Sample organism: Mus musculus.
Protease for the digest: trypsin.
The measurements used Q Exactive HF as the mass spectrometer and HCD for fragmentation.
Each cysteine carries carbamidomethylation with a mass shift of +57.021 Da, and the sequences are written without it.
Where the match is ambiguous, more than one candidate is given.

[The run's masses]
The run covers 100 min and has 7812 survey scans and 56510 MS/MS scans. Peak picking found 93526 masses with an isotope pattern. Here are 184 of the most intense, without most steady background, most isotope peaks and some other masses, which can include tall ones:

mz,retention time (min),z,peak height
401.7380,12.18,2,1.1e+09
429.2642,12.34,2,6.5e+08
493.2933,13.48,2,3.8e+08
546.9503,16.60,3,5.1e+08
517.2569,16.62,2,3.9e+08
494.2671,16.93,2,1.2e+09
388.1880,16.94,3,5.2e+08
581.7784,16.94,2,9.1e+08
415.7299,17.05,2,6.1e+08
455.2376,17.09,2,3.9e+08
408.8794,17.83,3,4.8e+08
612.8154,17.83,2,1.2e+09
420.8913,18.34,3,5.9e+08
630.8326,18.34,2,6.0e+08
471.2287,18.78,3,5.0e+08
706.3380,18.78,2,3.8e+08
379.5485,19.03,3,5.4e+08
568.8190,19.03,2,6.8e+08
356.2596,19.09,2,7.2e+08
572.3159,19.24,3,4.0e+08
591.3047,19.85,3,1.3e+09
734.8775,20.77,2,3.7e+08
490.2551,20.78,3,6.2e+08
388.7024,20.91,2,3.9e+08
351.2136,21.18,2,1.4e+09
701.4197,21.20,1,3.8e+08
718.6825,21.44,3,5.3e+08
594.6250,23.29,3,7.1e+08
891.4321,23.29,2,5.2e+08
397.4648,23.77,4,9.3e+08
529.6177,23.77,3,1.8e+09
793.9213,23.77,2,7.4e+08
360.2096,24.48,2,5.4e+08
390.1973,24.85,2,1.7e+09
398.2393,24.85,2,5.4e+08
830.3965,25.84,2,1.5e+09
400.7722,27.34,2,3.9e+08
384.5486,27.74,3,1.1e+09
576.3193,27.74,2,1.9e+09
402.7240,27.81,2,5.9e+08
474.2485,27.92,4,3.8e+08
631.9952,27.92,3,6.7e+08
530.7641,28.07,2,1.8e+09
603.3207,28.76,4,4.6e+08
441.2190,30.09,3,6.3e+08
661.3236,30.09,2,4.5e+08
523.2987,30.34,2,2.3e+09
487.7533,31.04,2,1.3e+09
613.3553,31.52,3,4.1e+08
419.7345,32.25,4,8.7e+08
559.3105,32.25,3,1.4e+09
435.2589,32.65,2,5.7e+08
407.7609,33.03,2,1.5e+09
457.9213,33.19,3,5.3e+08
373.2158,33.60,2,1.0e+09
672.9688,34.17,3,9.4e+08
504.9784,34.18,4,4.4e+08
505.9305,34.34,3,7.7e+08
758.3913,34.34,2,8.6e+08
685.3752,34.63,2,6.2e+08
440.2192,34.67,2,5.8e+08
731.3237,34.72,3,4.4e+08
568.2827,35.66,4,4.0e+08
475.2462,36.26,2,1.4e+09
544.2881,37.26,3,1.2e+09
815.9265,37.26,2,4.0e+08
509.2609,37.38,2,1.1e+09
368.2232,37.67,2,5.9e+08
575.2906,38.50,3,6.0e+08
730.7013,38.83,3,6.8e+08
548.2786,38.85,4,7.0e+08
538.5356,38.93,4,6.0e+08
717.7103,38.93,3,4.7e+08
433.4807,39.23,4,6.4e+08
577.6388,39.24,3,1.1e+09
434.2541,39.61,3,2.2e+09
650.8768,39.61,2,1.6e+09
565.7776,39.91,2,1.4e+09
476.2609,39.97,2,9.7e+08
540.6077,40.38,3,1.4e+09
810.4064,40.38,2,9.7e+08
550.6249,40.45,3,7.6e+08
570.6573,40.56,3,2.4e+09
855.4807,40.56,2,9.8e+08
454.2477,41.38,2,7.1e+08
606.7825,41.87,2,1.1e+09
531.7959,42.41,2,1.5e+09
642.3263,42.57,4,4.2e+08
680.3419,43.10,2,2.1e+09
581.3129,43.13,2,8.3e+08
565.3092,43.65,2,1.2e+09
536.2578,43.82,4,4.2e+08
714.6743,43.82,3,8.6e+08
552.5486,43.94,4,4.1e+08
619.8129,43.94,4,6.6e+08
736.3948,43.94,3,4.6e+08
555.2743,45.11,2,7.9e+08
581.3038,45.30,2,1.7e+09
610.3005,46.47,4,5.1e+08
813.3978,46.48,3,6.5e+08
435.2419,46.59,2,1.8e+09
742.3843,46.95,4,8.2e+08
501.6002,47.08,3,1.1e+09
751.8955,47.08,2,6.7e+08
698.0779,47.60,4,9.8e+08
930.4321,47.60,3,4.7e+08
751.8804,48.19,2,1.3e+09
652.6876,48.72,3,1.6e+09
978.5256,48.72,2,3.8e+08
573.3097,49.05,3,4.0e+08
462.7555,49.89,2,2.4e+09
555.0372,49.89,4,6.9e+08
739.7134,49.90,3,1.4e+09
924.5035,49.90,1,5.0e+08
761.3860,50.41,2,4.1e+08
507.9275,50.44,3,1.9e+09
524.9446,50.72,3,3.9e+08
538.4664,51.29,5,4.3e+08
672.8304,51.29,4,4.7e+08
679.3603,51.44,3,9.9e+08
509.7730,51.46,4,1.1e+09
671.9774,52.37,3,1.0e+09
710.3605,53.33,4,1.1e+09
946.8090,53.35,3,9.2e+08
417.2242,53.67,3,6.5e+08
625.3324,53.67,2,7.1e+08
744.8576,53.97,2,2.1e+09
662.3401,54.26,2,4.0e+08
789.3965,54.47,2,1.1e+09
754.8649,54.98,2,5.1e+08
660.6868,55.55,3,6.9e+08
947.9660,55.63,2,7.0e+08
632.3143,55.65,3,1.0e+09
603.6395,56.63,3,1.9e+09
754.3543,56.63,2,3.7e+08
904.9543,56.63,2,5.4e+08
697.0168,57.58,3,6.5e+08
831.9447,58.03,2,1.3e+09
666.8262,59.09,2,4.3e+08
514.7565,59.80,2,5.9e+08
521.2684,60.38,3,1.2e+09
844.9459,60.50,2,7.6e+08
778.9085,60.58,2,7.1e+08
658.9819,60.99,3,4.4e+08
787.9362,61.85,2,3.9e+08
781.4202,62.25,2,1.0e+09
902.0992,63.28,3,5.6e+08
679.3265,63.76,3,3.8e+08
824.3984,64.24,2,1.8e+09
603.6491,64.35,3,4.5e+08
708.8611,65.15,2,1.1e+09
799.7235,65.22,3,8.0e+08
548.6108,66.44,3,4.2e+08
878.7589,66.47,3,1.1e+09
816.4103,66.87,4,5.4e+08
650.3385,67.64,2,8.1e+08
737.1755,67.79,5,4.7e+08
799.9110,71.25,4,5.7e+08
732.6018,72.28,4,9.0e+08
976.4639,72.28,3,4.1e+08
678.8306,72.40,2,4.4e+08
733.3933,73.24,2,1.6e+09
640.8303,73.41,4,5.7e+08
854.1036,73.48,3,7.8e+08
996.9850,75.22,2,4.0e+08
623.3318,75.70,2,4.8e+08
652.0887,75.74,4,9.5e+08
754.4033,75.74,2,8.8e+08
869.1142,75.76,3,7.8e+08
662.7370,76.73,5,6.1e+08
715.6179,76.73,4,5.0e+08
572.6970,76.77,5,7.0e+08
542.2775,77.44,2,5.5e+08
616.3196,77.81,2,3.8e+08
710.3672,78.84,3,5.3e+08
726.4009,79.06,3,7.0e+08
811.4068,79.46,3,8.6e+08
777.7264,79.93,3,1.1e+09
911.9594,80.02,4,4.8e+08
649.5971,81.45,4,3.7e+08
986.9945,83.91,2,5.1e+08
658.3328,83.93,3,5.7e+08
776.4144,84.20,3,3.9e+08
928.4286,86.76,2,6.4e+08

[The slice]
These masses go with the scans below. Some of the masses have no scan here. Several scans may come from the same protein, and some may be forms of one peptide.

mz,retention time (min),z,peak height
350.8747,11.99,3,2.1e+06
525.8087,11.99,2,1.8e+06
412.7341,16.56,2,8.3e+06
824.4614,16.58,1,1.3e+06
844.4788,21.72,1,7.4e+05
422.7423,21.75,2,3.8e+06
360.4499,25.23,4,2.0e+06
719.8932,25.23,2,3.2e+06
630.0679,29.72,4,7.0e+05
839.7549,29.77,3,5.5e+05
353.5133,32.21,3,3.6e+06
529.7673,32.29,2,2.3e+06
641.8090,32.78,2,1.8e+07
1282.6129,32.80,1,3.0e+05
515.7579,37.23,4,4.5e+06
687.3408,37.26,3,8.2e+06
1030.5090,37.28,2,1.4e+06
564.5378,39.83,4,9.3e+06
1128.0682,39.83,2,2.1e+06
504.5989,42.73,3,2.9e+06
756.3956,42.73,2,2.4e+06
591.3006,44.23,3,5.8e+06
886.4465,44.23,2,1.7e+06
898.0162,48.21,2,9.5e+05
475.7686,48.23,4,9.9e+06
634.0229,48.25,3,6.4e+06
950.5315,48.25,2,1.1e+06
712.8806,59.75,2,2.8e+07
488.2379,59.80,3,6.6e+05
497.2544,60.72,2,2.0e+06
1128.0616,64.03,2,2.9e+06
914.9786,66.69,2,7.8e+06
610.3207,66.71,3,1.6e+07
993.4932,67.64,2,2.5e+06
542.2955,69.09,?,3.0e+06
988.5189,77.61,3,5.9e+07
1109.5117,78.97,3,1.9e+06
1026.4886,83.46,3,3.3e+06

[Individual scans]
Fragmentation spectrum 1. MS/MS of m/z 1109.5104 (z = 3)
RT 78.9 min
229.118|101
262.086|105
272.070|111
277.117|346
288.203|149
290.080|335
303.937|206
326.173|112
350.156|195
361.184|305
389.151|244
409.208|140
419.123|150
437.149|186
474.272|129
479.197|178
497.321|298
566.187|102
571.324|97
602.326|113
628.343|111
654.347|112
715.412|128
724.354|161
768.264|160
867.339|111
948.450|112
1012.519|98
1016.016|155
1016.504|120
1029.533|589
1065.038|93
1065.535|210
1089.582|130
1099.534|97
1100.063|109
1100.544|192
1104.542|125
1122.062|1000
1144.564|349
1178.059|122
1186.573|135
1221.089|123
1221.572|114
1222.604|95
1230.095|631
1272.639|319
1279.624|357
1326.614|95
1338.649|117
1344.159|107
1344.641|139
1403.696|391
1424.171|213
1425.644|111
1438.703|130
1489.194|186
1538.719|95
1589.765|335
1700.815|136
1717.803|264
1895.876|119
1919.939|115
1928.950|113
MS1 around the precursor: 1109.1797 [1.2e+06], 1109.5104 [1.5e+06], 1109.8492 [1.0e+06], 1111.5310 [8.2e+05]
Peaks accounted for:
- 361.184: y3
- 474.272: y4
- 602.326: y5
- 715.412: y6
- 1029.533: y9
- 1144.564: y10
- 1272.639: y11
- 1403.696: y12
- 1589.765: y13
- 1717.803: y14
- 1016.016: y17++
- 1122.062: y19++
- 1186.573: y20++
- 1230.095: y21++
- 1279.624: y22++
- 1344.159: y23++
- 1424.171: y24++
- 350.156: b3
- 479.197: b4
- 768.264: b6
- 867.339: b7
- 1012.519: y9-NH3
- 1700.815: y14-NH3
- 1065.038: y18-NH3++
- 1178.059: y20-NH3++
- 1221.089: y21-H2O++
- 1221.572: y21-NH3++
- 229.118: int EV
- 262.086: int EC-CO
- 272.070: int EC-H2O
- 277.117: int FE
- 290.080: int EC
- 326.173: int PDI
- 389.151: int CEV
- 419.123: int ECE
- 437.149: int FEC
- 654.347: int PDITVQ
- 1065.535: y18-NH3++ isotope
Match: AMFECEVSEPDITVQWMKDGQELQIADR picked at isotope +1 (99%)
Source protein: Titin (Ttn, A2ASS6)

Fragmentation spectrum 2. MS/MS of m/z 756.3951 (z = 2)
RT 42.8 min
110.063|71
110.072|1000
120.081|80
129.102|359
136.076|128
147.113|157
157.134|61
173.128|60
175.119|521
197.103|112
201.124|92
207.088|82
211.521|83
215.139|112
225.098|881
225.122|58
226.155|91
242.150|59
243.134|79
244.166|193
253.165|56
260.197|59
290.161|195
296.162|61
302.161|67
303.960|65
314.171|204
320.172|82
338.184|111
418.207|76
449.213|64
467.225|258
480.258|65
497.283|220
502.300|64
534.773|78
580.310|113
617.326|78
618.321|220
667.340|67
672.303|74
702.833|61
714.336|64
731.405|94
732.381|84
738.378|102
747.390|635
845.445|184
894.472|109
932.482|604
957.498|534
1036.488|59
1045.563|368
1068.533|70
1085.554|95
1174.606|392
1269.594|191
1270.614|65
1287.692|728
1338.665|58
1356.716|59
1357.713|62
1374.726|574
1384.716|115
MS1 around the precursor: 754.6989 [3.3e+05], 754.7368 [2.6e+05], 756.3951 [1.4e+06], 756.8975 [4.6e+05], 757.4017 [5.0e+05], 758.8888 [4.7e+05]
Peaks accounted for:
- 175.119: y1
- 418.207: y3
- 618.321: y5
- 731.405: y6
- 845.445: y7
- 932.482: y8
- 1045.563: y9
- 1174.606: y10
- 1287.692: y11
- 1374.726: y12
- 225.098: b2
- 338.184: b3
- 467.225: b4
- 580.310: b5
- 667.340: b6
- 894.472: b8
- 1356.716: y12-H2O
- 207.088: b2-H2O
- 320.172: b3-H2O
- 449.213: b4-H2O
- 197.103: a2
- 747.390: precursor-H2O++
- 173.128: int SL-CO
- 201.124: int SL
- 215.139: int LT
- 225.122: int LE-H2O
- 243.134: int LE
- 110.072: immonium H
- 1357.713: y12-H2O isotope
Match: HSLELSNLTVQDR (99%)
Source protein: Titin (Ttn, A2ASS6)

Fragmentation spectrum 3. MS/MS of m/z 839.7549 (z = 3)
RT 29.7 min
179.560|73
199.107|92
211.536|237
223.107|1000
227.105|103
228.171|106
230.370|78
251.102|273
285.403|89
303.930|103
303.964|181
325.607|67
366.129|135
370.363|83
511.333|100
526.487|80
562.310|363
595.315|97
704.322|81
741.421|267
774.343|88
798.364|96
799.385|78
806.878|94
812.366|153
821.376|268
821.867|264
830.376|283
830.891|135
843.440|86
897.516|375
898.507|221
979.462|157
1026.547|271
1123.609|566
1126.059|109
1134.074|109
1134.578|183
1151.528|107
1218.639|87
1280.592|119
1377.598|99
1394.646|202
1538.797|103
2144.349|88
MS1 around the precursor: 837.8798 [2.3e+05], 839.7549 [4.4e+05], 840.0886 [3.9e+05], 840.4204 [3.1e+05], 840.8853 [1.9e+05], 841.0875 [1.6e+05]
Peaks accounted for:
- 511.333: y4
- 741.421: y6
- 897.516: y8
- 1026.547: y9
- 1123.609: y10
- 562.310: y10++
- 1538.797: y14
- 1134.074: y21++
- 251.102: b2
- 366.129: b3
- 979.462: b9
- 1280.592: b12
- 1394.646: b13
- 228.171: y2-H2O
- 1377.598: b13-NH3
- 830.376: b16-H2O++
- 223.107: a2
- 199.107: int PE-CO
- 227.105: int PE
- 1134.578: y21++ isotope
Match: SYDTGEVKVTAENPEGVTEHKVK (90%)
Source protein: Titin (Ttn, A2ASS6)

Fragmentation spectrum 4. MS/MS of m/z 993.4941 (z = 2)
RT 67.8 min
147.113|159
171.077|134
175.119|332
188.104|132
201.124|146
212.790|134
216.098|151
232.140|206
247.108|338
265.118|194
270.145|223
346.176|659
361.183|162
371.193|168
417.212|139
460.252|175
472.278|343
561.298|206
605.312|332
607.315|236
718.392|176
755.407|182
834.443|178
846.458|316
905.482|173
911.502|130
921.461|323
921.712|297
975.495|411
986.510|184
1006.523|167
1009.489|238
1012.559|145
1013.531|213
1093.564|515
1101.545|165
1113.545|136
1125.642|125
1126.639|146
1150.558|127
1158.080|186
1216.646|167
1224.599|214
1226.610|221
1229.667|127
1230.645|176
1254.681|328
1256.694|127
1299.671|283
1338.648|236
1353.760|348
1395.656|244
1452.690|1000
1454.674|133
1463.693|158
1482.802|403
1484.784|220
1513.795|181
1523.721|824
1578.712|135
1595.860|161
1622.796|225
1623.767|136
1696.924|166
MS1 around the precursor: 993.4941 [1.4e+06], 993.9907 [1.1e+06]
Peaks accounted for:
- 175.119: y1
- 232.140: y2
- 361.183: y3
- 460.252: y4
- 607.315: y5
- 834.443: y7
- 905.482: y8
- 1006.523: y9
- 1093.564: y10
- 1224.599: y11
- 1338.648: y12
- 1395.656: y13
- 1452.690: y14
- 1523.721: y15
- 1622.796: y16
- 265.118: b2
- 247.108: b2-H2O
- 346.176: b3-H2O
Match: YTVVAGGNMSTANLFVEGR (99%)
Source protein: Titin (Ttn, A2ASS6)
Apparently also in the isolation window: TSVTLEVELTRPWPEVK, 2+, precursor 992.54. Ions: y1 147.113, y4 472.278, y6 755.407, y8 1012.559, y9 1125.642, b11 1229.667, y10 1254.681, y11 1353.760, y12 1482.802, y14 1696.924

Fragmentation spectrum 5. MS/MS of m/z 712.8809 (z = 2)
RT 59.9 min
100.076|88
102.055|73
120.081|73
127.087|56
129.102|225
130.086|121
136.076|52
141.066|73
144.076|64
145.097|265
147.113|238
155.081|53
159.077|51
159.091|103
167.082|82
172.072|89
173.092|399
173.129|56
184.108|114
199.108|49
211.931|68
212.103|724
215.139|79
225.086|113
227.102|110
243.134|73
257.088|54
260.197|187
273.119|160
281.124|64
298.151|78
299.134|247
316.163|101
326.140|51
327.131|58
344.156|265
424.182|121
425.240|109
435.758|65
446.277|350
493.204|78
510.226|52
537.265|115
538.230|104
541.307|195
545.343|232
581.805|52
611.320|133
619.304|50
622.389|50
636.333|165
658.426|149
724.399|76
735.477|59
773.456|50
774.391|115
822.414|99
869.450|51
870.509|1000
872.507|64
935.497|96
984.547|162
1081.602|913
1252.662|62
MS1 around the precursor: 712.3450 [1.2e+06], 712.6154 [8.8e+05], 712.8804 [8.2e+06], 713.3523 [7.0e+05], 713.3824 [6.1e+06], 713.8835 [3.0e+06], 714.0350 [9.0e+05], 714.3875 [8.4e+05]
Peaks accounted for:
- 147.113: y1
- 260.197: y2
- 446.277: y3
- 545.343: y4
- 658.426: y5
- 773.456: y6
- 870.509: y7
- 435.758: y7++
- 984.547: y8
- 1081.602: y9
- 541.307: y9++
- 1252.662: y11
- 173.092: b2
- 344.156: b4
- 129.102: y1-H2O
- 130.086: y1-NH3
- 155.081: b2-H2O
- 212.103: b3-H2O
- 327.131: b4-NH3
- 424.182: b5-NH3
- 538.230: b6-NH3
- 145.097: a2
- 316.163: a4
- 141.066: int TG-H2O
- 144.076: int GN-CO
- 159.077: int TG
- 172.072: int GN
- 273.119: int TGN
- 425.240: int PDIV
- 537.265: int PNPDI
- 611.320: int PDIVW
- 636.333: int PNPDIV
- 724.399: int PDIVWL
- 159.091: immonium W
Match: ATGNPNPDIVWLK (99%)
Source protein: Titin (Ttn, A2ASS6)

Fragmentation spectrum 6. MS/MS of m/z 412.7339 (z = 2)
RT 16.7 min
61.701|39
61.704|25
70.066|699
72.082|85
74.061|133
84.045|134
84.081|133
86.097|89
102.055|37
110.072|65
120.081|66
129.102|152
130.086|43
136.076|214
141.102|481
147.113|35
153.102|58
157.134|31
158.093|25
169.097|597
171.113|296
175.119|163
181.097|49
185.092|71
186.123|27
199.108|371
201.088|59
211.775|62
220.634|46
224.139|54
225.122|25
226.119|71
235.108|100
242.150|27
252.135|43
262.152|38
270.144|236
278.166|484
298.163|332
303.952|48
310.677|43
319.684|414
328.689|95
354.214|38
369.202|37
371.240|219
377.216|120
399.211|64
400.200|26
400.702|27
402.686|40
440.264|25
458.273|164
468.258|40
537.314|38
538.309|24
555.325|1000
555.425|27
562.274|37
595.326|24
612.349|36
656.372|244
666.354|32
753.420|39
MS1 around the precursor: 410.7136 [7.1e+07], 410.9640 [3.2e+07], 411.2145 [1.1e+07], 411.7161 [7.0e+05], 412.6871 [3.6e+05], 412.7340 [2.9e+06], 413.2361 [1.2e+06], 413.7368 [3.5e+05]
Peaks accounted for:
- 175.119: y1
- 371.240: y3
- 458.273: y4
- 555.325: y5
- 278.166: y5++
- 656.372: y6
- 328.689: y6++
- 753.420: y7
- 377.216: y7++
- 169.097: b2
- 270.144: b3
- 158.093: y1-NH3
- 354.214: y3-NH3
- 440.264: y4-H2O
- 220.634: y4-H2O++
- 537.314: y5-H2O
- 319.684: y6-H2O++
- 252.135: b3-H2O
- 141.102: a2
- 242.150: a3
- 171.113: int PT-CO
- 181.097: int PT-H2O
- 185.092: int PS
- 199.108: int PT
- 70.066: immonium P
- 72.082: immonium V
- 74.061: immonium T
Match: APTPSPVR (99%)
Source protein: Titin (Ttn, A2ASS6)

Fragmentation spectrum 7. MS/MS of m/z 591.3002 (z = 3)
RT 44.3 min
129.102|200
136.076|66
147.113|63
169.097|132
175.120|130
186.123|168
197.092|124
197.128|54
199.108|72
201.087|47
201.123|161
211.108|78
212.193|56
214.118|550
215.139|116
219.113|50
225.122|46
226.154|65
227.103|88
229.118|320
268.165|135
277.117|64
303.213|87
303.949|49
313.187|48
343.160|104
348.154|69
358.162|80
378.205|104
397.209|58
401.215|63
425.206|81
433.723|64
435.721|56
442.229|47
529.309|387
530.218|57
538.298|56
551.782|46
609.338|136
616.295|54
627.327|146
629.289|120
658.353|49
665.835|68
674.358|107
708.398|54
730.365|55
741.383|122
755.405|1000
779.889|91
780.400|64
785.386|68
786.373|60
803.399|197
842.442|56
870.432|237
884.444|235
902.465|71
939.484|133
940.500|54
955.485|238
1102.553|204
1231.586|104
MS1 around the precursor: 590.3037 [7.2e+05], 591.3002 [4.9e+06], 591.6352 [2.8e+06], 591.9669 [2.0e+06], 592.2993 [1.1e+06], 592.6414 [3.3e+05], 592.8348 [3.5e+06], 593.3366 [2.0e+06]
Peaks accounted for:
- 147.113: y1
- 303.213: y2
- 529.309: y4
- 658.353: y5
- 755.405: y6
- 378.205: y6++
- 884.444: y7
- 955.485: y8
- 1102.553: y9
- 551.782: y9++
- 1231.586: y10
- 616.295: y10++
- 665.835: y11++
- 779.889: y13++
- 214.118: b2
- 313.187: b3
- 442.229: b4
- 129.102: y1-H2O
- 433.723: y7-H2O++
- 197.092: b2-NH3
- 425.206: b4-NH3
- 870.432: b8-H2O
- 186.123: a2
- 199.108: int EP-CO
- 201.087: int AE
- 201.123: int VE-CO
- 211.108: int VE-H2O
- 219.113: int FA
- 227.103: int EP
- 229.118: int VE
- 277.117: int EF
- 343.160: int NVE
- 348.154: int EFA
- 358.162: int EVE
Match: VNVEVEFAEPEPERK (99%)
Source protein: Titin (Ttn, A2ASS6)
Apparently also in the isolation window: VRELENEVENEQKR, 3+, precursor 591.30. Ions: y1 175.120, y5 674.358, b6 741.383, y6 803.399, y7 902.465

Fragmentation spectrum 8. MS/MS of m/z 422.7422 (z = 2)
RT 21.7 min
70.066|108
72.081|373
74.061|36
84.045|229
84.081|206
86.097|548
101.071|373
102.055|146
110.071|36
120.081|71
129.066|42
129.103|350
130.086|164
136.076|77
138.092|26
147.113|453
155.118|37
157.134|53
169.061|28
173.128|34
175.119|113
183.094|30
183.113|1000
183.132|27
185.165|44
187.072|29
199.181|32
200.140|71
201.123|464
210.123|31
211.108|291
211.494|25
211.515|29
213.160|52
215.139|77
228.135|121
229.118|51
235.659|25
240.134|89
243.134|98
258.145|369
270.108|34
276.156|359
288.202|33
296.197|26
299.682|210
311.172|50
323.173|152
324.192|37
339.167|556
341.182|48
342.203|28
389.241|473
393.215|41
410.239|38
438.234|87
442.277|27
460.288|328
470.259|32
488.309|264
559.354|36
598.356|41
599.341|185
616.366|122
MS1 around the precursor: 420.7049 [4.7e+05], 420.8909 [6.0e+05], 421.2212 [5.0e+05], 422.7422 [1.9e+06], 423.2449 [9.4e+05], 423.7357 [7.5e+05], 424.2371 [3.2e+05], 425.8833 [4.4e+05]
Peaks accounted for:
- 147.113: y1
- 276.156: y2
- 389.241: y3
- 488.309: y4
- 616.366: y5
- 229.118: b2
- 129.103: y1-H2O
- 130.086: y1-NH3
- 258.145: y2-H2O
- 598.356: y5-H2O
- 599.341: y5-NH3
- 299.682: y5-H2O++
- 211.108: b2-H2O
- 339.167: b3-H2O
- 438.234: b4-H2O
- 102.055: a1
- 201.123: a2
- 185.165: int VI-CO
- 200.140: int VQ-CO
- 213.160: int VI
- 215.139: int IE-CO
- 228.135: int VQ
- 243.134: int IE
- 324.192: int VIE-H2O
- 342.203: int VIE
- 470.259: int QVIE
- 72.081: immonium V
- 84.045: immonium E-H2O
- 84.081: immonium K-NH3
- 86.097: immonium L/I
- 101.071: immonium Q
Match: EVQVIEK (99%)
Source protein: Titin (Ttn, A2ASS6)

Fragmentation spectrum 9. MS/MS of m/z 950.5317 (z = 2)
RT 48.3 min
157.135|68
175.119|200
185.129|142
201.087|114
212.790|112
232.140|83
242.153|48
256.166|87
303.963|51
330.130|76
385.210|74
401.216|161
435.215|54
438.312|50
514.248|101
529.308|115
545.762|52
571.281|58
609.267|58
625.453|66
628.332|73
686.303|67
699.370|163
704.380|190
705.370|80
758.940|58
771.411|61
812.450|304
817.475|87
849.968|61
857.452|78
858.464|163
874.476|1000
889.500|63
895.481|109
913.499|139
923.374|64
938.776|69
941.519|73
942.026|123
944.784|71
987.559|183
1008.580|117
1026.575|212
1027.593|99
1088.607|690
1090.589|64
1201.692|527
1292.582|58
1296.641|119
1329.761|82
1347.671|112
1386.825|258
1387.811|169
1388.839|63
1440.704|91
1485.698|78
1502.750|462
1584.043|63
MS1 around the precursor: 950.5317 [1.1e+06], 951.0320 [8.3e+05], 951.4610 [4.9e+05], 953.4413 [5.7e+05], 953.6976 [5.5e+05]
Peaks accounted for:
- 175.119: y1
- 401.216: y3
- 529.308: y4
- 874.476: y7
- 987.559: y8
- 1088.607: y9
- 1201.692: y10
- 1386.825: y12
- 858.464: y15++
- 185.129: b2
- 256.166: b3
- 385.210: b4
- 514.248: b5
- 571.281: b6
- 699.370: b7
- 812.450: b8
- 913.499: b9
- 1026.575: b10
- 857.452: y7-NH3
- 849.968: y15-NH3++
- 895.481: b9-H2O
- 1008.580: b10-H2O
- 157.135: a2
- 941.519: precursor-H2O++
- 942.026: precursor-NH3++
- 201.087: int AE
- 330.130: int AEE
Match: ALAEEGKITIPTFKPER (99%)
Source protein: Titin (Ttn, A2ASS6)

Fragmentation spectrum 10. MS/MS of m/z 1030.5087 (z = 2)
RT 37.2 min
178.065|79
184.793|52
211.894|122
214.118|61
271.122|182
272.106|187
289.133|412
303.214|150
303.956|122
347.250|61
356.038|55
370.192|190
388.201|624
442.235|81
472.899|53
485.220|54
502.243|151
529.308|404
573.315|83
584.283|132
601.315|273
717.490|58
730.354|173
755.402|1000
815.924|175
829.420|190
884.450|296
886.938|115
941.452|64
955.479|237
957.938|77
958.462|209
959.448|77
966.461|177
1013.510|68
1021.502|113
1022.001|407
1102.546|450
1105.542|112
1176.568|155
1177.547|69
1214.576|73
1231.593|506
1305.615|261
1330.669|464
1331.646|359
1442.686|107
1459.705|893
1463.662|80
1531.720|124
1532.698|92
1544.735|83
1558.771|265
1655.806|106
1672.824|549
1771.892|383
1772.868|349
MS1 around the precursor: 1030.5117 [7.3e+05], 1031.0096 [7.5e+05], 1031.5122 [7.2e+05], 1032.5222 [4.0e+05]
Compared with scan 7, the neutral mass is about 288.12 Da heavier. The peaks in common include scan 7's y2, y4, y6, y7, y8, y9 and y10. Moved by the same mass: scan 7's b2 to 502.243 (b4 here), b3 to 601.315 (b5 here), b4 to 730.354 (b6 here).
Peaks accounted for:
- 303.214: y2
- 529.308: y4
- 755.402: y6
- 884.450: y7
- 955.479: y8
- 1102.546: y9
- 1231.593: y10
- 1330.669: y11
- 1459.705: y12
- 1558.771: y13
- 1672.824: y14
- 1771.892: y15
- 289.133: b2
- 388.201: b3
- 502.243: b4
- 601.315: b5
- 730.354: b6
- 829.420: b7
- 958.462: b8
- 1105.542: b9
- 1176.568: b10
- 1305.615: b11
- 1531.720: b13
- 1214.576: y10-NH3
- 1442.686: y12-NH3
- 1655.806: y14-NH3
- 271.122: b2-H2O
- 272.106: b2-NH3
- 370.192: b3-H2O
- 485.220: b4-NH3
- 584.283: b5-NH3
- 941.452: b8-NH3
- 573.315: a5
- 1021.502: precursor-H2O++
- 1022.001: precursor-NH3++
- 214.118: int VN
Match: CKVNVEVEFAEPEPERK (99%)
Source protein: Titin (Ttn, A2ASS6)

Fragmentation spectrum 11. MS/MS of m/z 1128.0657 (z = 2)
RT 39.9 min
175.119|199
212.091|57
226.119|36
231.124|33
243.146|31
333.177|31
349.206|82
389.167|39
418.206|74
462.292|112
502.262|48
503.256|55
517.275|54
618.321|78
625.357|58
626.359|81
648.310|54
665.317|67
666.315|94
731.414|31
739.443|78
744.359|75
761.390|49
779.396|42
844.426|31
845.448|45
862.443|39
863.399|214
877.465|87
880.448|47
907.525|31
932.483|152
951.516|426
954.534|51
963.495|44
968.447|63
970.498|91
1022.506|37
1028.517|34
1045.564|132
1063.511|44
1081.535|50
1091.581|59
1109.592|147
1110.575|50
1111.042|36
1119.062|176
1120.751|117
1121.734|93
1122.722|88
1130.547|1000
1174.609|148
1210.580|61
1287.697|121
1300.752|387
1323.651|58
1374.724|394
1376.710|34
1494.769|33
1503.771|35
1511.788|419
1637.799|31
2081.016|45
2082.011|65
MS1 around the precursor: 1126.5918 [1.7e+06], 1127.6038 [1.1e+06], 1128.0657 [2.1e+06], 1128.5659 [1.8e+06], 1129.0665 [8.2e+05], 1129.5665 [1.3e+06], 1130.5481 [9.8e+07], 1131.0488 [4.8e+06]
Relative to scan 2, this peptide measures about 743.34 Da heavier. Shared peaks include scan 2's y5, y6, y7, y8, y9, y10, y11 and y12. Shifted by that mass: that scan's b2 to 968.447 (b9 here), b3 to 1081.535 (b10 here), b4 to 1210.580 (b11 here), b5 to 1323.651 (b12 here), b8 to 1637.799 (b15 here).
Peaks accounted for:
- 175.119: y1
- 418.206: y3
- 517.275: y4
- 618.321: y5
- 731.414: y6
- 845.448: y7
- 932.483: y8
- 1045.564: y9
- 1174.609: y10
- 1287.697: y11
- 1374.724: y12
- 1511.788: y13
- 877.465: y15++
- 970.498: y17++
- 744.359: b7
- 968.447: b9
- 1081.535: b10
- 1210.580: b11
- 1323.651: b12
- 1637.799: b15
- 2081.016: b19
- 1494.769: y13-NH3
- 863.399: b8-H2O
- 1063.511: b10-H2O
- 1119.062: precursor-H2O++
- 243.146: int NK
- 2082.011: b19 isotope
Match: VTDADNKHSLELSNLTVQDR (99%)
Source protein: Titin (Ttn, A2ASS6)

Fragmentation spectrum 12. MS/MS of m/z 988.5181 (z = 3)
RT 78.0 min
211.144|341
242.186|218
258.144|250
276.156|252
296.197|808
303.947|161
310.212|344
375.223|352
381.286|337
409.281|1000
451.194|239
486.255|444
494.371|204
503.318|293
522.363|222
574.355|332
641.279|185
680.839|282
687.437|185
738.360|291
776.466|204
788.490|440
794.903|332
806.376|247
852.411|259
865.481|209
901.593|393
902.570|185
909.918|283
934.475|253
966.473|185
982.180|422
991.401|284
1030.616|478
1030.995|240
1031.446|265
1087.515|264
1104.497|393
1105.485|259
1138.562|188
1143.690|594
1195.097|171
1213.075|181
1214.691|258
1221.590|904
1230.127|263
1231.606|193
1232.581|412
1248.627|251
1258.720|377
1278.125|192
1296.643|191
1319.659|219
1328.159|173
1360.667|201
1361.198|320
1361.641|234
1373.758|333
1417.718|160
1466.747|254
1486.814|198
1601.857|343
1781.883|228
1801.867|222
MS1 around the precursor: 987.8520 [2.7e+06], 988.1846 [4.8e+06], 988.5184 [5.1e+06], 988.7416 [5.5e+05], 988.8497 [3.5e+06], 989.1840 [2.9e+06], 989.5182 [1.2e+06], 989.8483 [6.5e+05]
Peaks accounted for:
- 451.194: y4
- 806.376: y8
- 934.475: y9
- 1248.627: y12
- 1319.659: y13
- 1466.747: y14
- 1801.867: y17
- 1221.590: y23++
- 1278.125: y24++
- 211.144: b2
- 310.212: b3
- 409.281: b4
- 522.363: b5
- 1231.606: y12-NH3
- 1213.075: y23-NH3++
- 1328.159: b25-H2O++
- 381.286: a4
- 494.371: a5
- 296.197: int PVV
- 641.279: int PEDEGI
Match: IPVVLPEDEGIYTAFASNIKGNAICSGK (90%)
Source protein: Titin (Ttn, A2ASS6)

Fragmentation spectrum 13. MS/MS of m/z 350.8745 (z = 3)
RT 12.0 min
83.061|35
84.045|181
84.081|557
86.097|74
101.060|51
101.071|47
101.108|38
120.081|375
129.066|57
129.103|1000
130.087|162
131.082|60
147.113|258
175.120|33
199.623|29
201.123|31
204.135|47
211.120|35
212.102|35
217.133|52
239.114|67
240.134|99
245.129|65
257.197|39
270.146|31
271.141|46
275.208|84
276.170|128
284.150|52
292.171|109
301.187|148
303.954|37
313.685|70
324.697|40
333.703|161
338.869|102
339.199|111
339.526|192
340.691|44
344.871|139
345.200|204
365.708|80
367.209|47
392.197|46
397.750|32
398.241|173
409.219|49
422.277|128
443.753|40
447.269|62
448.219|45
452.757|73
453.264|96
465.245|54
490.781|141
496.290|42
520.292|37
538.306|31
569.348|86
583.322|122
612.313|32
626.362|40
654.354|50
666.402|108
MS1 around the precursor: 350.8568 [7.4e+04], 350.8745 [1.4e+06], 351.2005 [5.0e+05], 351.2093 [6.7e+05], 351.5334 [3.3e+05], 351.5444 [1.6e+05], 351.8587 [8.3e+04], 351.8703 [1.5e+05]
Peaks accounted for:
- 147.113: y1
- 275.208: y2
- 422.277: y3
- 569.348: y4
- 666.402: y5
- 333.703: y5++
- 397.750: y6++
- 452.757: b7++
- 129.103: y1-H2O
- 130.087: y1-NH3
- 257.197: y2-H2O
- 453.264: y7-NH3++
- 239.114: b2-H2O
- 367.209: b3-H2O
- 465.245: b4-NH3
- 612.313: b5-NH3
- 443.753: b7-H2O++
- 101.071: a1
- 344.871: precursor-H2O+++
- 345.200: precursor-NH3+++
- 392.197: int PFF
- 520.292: int KPFF
- 84.045: immonium Q-NH3
- 84.081: immonium K-NH3
- 101.108: immonium K
- 120.081: immonium F
Match: QQKPFFKK (99%)
Source protein: Titin (Ttn, A2ASS6)

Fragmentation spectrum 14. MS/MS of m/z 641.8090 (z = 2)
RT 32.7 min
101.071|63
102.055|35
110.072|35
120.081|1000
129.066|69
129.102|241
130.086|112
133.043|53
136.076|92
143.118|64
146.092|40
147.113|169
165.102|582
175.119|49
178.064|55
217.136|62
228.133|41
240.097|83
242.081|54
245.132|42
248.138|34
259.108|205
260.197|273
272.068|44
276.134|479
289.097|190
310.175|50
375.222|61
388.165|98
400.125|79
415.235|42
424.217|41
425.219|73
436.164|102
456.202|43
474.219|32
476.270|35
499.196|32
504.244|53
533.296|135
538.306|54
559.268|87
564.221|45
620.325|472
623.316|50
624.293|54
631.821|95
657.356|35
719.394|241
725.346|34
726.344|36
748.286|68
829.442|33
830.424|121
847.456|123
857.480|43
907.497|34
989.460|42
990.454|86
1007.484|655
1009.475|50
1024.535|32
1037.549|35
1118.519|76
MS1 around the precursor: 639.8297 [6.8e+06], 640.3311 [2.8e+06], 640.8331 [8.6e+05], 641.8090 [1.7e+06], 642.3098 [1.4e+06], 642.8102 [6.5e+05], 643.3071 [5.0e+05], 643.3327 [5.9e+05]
Peaks accounted for:
- 147.113: y1
- 260.197: y2
- 375.222: y3
- 476.270: y4
- 533.296: y5
- 620.325: y6
- 719.394: y7
- 847.456: y8
- 1007.484: y9
- 504.244: y9++
- 276.134: b2
- 436.164: b3
- 564.221: b4
- 129.102: y1-H2O
- 130.086: y1-NH3
- 829.442: y8-H2O
- 830.424: y8-NH3
- 990.454: y9-NH3
- 1118.519: y10-NH3
- 559.268: y10-H2O++
- 259.108: b2-NH3
- 248.138: a2
- 228.133: int QV
- 289.097: int QC
- 388.165: int CQV
- 101.071: immonium Q
- 120.081: immonium F
- 133.043: immonium C(cam)
Match: FQCQVSGTDLK (99%)
Source protein: Titin (Ttn, A2ASS6)

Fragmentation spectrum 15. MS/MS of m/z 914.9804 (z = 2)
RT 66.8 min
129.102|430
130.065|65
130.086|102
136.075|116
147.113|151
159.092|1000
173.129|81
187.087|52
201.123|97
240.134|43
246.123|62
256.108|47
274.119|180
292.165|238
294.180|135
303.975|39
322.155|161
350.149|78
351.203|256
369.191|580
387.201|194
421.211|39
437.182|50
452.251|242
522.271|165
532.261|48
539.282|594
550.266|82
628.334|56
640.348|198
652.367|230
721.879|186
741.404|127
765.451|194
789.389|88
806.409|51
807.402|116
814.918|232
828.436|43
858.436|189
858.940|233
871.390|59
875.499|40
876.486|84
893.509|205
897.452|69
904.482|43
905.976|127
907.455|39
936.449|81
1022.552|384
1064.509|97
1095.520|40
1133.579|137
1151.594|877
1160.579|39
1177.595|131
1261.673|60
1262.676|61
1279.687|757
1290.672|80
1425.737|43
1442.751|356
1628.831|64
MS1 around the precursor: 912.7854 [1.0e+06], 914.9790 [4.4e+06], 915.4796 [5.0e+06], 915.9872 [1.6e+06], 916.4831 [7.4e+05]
Peaks accounted for:
- 147.113: y1
- 294.180: y2
- 351.203: y3
- 452.251: y4
- 539.282: y5
- 652.367: y6
- 765.451: y7
- 893.509: y8
- 1022.552: y9
- 1151.594: y10
- 1279.687: y11
- 640.348: y11++
- 1442.751: y12
- 721.879: y12++
- 1628.831: y13
- 814.918: y13++
- 858.436: y14++
- 201.123: b2
- 387.201: b3
- 550.266: b4
- 807.402: b6
- 936.449: b7
- 1064.509: b8
- 1177.595: b9
- 1290.672: b10
- 129.102: y1-H2O
- 130.086: y1-NH3
- 875.499: y8-H2O
- 876.486: y8-NH3
- 1133.579: y10-H2O
- 1261.673: y11-H2O
- 1425.737: y12-NH3
- 806.409: y13-NH3++
- 369.191: b3-H2O
- 532.261: b4-H2O
- 789.389: b6-H2O
- 173.129: a2
- 522.271: a4
- 1262.676: a10
- 905.976: precursor-H2O++
- 246.123: int SW-CO
- 256.108: int SW-H2O
- 274.119: int SW
- 292.165: int YK
- 322.155: int WY-CO
- 350.149: int WY
- 421.211: int YKE
- 437.182: int SWY
- 136.075: immonium Y
- 159.092: immonium W
- 858.940: y14++ isotope
Match: ISWYKEEQLLSTGFK (99%)
Source protein: Titin (Ttn, A2ASS6)

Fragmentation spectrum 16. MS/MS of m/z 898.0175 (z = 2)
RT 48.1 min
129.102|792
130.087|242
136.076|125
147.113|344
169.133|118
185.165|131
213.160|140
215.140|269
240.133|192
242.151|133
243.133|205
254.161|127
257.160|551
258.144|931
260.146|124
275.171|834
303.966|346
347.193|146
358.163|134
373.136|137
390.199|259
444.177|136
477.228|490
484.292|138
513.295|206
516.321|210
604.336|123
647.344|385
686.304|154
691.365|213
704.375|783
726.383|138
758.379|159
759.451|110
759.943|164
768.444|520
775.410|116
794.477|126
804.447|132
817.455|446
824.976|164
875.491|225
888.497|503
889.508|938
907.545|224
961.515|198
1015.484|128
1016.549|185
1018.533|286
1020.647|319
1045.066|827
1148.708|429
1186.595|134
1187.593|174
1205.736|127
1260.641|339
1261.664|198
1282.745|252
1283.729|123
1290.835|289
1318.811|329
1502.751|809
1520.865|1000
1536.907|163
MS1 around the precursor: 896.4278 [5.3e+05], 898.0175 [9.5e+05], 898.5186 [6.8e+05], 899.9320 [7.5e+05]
Peaks accounted for:
- 147.113: y1
- 275.171: y2
- 390.199: y3
- 477.228: y4
- 647.344: y6
- 775.410: y7
- 888.497: y8
- 1282.745: y12
- 768.444: y14++
- 260.146: b2
- 513.295: b4
- 794.477: b7
- 907.545: b8
- 1020.647: b9
- 1148.708: b10
- 1205.736: b11
- 1318.811: b12
- 1520.865: b14
- 824.976: b15++
- 129.102: y1-H2O
- 130.087: y1-NH3
- 258.144: y2-NH3
- 758.379: y7-NH3
- 759.451: y14-H2O++
- 759.943: y14-NH3++
- 889.508: precursor-NH3++
- 242.151: int LQ
- 254.161: int PR
Match: MKPRPIAILQGLSDQK (99%)
Source protein: Titin (Ttn, A2ASS6)

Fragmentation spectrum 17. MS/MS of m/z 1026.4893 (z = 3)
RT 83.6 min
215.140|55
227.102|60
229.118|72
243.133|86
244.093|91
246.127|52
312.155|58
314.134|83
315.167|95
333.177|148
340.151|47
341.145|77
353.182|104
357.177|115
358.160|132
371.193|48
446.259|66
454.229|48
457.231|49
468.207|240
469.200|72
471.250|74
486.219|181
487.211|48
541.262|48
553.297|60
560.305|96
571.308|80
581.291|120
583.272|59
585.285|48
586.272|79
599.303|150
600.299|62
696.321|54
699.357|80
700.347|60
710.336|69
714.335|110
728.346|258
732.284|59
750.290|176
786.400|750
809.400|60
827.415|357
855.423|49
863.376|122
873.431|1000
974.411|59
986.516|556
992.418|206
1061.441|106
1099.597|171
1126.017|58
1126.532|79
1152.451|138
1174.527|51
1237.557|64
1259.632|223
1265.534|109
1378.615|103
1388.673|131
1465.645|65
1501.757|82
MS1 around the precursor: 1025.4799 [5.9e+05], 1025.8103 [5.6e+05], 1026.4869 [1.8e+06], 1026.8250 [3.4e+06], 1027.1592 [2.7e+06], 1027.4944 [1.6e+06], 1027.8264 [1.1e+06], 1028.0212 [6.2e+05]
Peaks accounted for:
- 333.177: y3
- 446.259: y4
- 560.305: y5
- 786.400: y7
- 873.431: y8
- 986.516: y9
- 1099.597: y10
- 1259.632: y11
- 1388.673: y12
- 1501.757: y13
- 1126.017: y20++
- 243.133: b2
- 371.193: b3
- 486.219: b4
- 599.303: b5
- 728.346: b6
- 827.415: b7
- 315.167: y3-H2O
- 855.423: y8-H2O
- 353.182: b3-H2O
- 468.207: b4-H2O
- 581.291: b5-H2O
- 710.336: b6-H2O
- 809.400: b7-H2O
- 215.140: a2
- 571.308: a5
- 700.347: a6
- 227.102: int PE
- 229.118: int DI
- 244.093: int QD
- 314.134: int PES
- 340.151: int DIE-H2O
- 341.145: int PEN
- 357.177: int LQD
- 358.160: int DIE
- 454.229: int PENI
- 457.231: int DIEV
- 583.272: int PENIE
Match: ELQDIEVPESYSGELECIISPENIEGK (99%)
Source protein: Titin (Ttn, A2ASS6)

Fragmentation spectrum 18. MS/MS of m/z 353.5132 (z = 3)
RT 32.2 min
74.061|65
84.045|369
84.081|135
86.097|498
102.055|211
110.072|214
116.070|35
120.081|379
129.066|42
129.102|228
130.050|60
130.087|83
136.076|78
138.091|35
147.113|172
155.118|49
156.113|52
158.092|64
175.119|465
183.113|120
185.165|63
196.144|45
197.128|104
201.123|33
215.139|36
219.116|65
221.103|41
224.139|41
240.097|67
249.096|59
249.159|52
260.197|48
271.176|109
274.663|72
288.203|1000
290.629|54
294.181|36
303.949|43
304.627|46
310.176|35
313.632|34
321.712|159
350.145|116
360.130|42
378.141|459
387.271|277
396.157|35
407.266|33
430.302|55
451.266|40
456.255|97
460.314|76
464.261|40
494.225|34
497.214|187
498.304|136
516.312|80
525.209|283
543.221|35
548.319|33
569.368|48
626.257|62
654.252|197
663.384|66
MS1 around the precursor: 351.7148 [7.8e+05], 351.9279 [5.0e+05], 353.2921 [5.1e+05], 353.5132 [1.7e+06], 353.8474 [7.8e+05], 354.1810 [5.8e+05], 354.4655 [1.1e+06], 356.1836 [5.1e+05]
Peaks accounted for:
- 175.119: y1
- 288.203: y2
- 387.271: y3
- 516.312: y4
- 663.384: y5
- 543.221: b4
- 158.092: y1-NH3
- 271.176: y2-NH3
- 498.304: y4-H2O
- 378.141: b3-H2O
- 525.209: b4-H2O
- 654.252: b5-H2O
- 102.055: a1
- 84.045: immonium E-H2O
- 86.097: immonium L/I
- 110.072: immonium H
- 120.081: immonium F
Match: EEHFEVLR (99%)
Source protein: Titin (Ttn, A2ASS6)

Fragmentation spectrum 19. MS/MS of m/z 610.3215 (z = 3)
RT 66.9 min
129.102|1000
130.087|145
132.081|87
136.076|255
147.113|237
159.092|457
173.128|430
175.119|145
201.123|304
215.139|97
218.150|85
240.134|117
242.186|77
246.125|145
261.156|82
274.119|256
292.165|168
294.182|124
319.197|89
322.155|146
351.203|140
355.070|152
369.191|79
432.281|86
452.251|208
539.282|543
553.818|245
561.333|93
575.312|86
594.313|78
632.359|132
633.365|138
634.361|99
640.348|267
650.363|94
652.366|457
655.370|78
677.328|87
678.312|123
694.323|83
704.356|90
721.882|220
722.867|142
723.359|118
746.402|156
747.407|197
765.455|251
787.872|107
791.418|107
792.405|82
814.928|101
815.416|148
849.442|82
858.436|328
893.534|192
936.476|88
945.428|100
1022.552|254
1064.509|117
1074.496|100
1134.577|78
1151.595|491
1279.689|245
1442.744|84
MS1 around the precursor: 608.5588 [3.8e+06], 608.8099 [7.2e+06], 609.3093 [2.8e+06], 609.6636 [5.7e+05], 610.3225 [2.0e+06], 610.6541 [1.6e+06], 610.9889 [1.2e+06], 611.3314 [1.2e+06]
The same neutral mass as scan 15, in a different charge state and at about the same time. The peaks in common include scan 15's y7, y9, y10, y11, y11++, y12, y12++ and y14++.
Peaks accounted for:
- 147.113: y1
- 294.182: y2
- 351.203: y3
- 452.251: y4
- 539.282: y5
- 652.366: y6
- 765.455: y7
- 1022.552: y9
- 1151.595: y10
- 1279.689: y11
- 640.348: y11++
- 1442.744: y12
- 721.882: y12++
- 858.436: y14++
- 201.123: b2
- 1064.509: b8
- 129.102: y1-H2O
- 130.087: y1-NH3
- 634.361: y6-H2O
- 1134.577: y10-NH3
- 369.191: b3-H2O
- 173.128: a2
- 246.125: int SW-CO
- 274.119: int SW
- 292.165: int YK
- 136.076: immonium Y
- 159.092: immonium W
Match: ISWYKEEQLLSTGFK (99%)
Source protein: Titin (Ttn, A2ASS6)

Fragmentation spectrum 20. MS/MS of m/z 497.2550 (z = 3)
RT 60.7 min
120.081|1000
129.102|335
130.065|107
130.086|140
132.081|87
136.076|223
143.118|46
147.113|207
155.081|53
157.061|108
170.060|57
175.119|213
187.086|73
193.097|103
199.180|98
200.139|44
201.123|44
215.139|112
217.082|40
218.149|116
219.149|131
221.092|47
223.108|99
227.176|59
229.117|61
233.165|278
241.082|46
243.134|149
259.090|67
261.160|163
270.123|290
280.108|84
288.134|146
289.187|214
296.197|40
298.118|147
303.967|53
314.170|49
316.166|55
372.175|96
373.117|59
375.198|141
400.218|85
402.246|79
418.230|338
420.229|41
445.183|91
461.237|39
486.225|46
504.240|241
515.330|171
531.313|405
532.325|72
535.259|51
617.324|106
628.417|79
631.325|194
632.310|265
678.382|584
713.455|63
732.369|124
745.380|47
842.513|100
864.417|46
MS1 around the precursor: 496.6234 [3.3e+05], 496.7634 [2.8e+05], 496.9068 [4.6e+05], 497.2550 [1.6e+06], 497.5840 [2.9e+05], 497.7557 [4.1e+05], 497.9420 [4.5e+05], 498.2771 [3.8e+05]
Peaks accounted for:
- 147.113: y1
- 420.229: y3
- 535.259: y4
- 632.310: y5
- 745.380: y6
- 221.092: b2
- 129.102: y1-H2O
- 130.086: y1-NH3
- 316.166: b3-H2O
- 193.097: a2
- 136.076: immonium Y
Match: GYLGPEQLPDCLK (85%); alternatively anything else (15%)
Source protein: Malate dehydrogenase, mitochondrial (Mdh2, P08249)

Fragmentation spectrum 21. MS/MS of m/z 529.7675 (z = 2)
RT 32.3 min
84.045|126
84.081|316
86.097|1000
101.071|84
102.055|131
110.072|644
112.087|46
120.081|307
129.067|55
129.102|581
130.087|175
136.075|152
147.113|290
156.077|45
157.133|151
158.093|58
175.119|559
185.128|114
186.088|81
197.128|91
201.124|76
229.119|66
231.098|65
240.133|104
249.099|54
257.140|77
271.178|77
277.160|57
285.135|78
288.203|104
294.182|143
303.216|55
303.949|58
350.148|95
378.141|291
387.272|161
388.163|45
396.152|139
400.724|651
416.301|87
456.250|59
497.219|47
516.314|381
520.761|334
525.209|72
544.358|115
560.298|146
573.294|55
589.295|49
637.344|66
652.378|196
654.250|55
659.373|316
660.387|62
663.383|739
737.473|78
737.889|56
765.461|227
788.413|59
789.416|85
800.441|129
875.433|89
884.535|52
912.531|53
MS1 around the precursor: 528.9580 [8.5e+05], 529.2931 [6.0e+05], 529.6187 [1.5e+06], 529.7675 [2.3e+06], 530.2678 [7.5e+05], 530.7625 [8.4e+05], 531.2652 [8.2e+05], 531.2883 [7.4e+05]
Same neutral mass as scan 18, in a different charge state and at about the same time. Shared peaks include scan 18's y1, y2, y3, y4 and y5.
Peaks accounted for:
- 175.119: y1
- 288.203: y2
- 387.272: y3
- 516.314: y4
- 663.383: y5
- 800.441: y6
- 400.724: y6++
- 396.152: b3
- 158.093: y1-NH3
- 271.178: y2-NH3
- 378.141: b3-H2O
- 525.209: b4-H2O
- 654.250: b5-H2O
- 102.055: a1
- 231.098: a2
- 520.761: precursor-H2O++
- 201.124: int EV-CO
- 229.119: int EV
- 257.140: int HF-CO
- 285.135: int HF
- 84.045: immonium E-H2O
- 86.097: immonium L/I
- 110.072: immonium H
- 112.087: immonium R-NH3
- 120.081: immonium F
Match: EEHFEVLR (99%)
Source protein: Titin (Ttn, A2ASS6)

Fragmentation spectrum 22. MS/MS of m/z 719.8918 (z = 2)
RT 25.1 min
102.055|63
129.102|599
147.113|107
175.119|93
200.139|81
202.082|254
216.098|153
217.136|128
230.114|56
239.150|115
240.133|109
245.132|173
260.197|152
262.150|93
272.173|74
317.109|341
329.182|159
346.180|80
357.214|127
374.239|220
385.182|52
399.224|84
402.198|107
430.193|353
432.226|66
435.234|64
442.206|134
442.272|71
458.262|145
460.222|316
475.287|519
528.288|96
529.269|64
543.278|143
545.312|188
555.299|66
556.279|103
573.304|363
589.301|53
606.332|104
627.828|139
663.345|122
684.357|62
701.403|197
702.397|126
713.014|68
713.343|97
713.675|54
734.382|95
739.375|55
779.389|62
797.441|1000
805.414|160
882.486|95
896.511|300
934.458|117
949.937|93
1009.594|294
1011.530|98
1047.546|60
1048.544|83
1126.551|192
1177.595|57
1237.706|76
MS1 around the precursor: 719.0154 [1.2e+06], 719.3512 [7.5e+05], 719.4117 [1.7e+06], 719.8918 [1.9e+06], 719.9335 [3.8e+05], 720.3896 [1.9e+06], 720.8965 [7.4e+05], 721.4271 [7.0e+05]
Peaks accounted for:
- 175.119: y1
- 272.173: y2
- 435.234: y3
- 797.441: y6
- 399.224: y6++
- 896.511: y7
- 1009.594: y8
- 1237.706: y10
- 202.082: b2
- 317.109: b3
- 430.193: b4
- 543.278: b5
- 402.198: a4
Match: NSDIIVPHKYPR (99%)
Source protein: Titin (Ttn, A2ASS6)

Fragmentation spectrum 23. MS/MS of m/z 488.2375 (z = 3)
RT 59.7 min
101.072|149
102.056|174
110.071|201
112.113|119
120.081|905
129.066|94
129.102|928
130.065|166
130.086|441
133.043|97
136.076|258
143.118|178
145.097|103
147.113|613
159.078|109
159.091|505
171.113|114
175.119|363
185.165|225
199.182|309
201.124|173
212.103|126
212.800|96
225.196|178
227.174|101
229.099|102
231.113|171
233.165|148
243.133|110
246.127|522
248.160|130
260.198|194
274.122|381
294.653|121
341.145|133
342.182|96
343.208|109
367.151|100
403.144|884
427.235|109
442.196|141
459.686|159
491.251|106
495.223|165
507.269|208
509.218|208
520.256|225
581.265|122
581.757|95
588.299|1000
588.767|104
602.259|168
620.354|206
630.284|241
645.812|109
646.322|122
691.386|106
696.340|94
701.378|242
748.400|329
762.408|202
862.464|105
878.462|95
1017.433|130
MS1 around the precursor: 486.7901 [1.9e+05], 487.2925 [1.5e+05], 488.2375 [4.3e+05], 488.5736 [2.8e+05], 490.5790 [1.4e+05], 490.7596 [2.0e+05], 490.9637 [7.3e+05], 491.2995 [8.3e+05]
Peaks accounted for:
- 147.113: y1
- 260.198: y2
- 645.812: y11++
- 696.340: y12++
- 1017.433: b10
- 129.102: y1-H2O
- 130.086: y1-NH3
- 212.103: b3-H2O
- 145.097: a2
- 159.091: immonium W
Match: ATGNPNPDIVWLK with a calcium ion in place of two protons (+37.947 Da); the site is not settled (40%); alternatively anything else (60%)
Source protein: Titin (Ttn, A2ASS6), if the peptide is right

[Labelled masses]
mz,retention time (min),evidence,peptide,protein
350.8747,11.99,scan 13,QQKPFFKK,Ttn
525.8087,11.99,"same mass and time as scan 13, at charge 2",QQKPFFKK,Ttn
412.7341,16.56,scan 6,APTPSPVR,Ttn
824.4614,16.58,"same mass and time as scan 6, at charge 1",APTPSPVR,Ttn
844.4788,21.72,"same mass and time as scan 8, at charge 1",EVQVIEK,Ttn
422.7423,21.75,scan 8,EVQVIEK,Ttn
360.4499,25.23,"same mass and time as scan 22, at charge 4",NSDIIVPHKYPR,Ttn
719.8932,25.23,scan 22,NSDIIVPHKYPR,Ttn
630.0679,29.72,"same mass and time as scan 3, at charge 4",SYDTGEVKVTAENPEGVTEHKVK,Ttn
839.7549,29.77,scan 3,SYDTGEVKVTAENPEGVTEHKVK,Ttn
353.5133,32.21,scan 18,EEHFEVLR,Ttn
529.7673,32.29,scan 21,EEHFEVLR,Ttn
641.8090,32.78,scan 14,FQCQVSGTDLK,Ttn
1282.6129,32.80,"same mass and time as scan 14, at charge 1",FQCQVSGTDLK,Ttn
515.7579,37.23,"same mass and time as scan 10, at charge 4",CKVNVEVEFAEPEPERK,Ttn
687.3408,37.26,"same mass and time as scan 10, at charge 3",CKVNVEVEFAEPEPERK,Ttn
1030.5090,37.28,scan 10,CKVNVEVEFAEPEPERK,Ttn
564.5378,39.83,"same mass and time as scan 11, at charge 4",VTDADNKHSLELSNLTVQDR,Ttn
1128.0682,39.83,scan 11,VTDADNKHSLELSNLTVQDR,Ttn
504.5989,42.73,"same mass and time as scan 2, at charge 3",HSLELSNLTVQDR,Ttn
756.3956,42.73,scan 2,HSLELSNLTVQDR,Ttn
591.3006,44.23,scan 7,VNVEVEFAEPEPERK,Ttn
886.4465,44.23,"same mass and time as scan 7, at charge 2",VNVEVEFAEPEPERK,Ttn
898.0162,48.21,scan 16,MKPRPIAILQGLSDQK,Ttn
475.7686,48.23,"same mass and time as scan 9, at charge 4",ALAEEGKITIPTFKPER,Ttn
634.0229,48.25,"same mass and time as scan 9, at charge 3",ALAEEGKITIPTFKPER,Ttn
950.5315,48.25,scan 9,ALAEEGKITIPTFKPER,Ttn
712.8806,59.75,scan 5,ATGNPNPDIVWLK,Ttn
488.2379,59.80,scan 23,ATGNPNPDIVWLK with a calcium ion in place of two protons (+37.947 Da) (unlocalised) (only a guess),"Ttn, if the peptide is right"
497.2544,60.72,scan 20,GYLGPEQLPDCLK,Mdh2
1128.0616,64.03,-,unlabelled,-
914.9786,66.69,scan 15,ISWYKEEQLLSTGFK,Ttn
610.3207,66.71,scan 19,ISWYKEEQLLSTGFK,Ttn
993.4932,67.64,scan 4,YTVVAGGNMSTANLFVEGR,Ttn
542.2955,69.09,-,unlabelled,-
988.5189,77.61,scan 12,IPVVLPEDEGIYTAFASNIKGNAICSGK,Ttn
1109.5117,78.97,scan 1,AMFECEVSEPDITVQWMKDGQELQIADR picked at isotope +1,Ttn
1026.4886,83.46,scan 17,ELQDIEVPESYSGELECIISPENIEGK,Ttn

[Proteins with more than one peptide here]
- Scans 1, 2, 3, 4, 5, 6, 7, 8, 9, 10, 11, 12, 13, 14, 15, 16, 17, 18, 19, 21 and 22: 19 peptides of Titin (Ttn, A2ASS6). These scans cover residues 297-304, 916-923, 1353-1380, 1585-1609, 1649-1665, 1706-1713, 1910-1932, 2058-2074, 2278-2304, 2357-2372, 3081-3108, 3133-3151, 3161-3167, 3276-3290, 3370-3380 and 4487-4506 of its 35213 residues. Scan 23 may belong here too.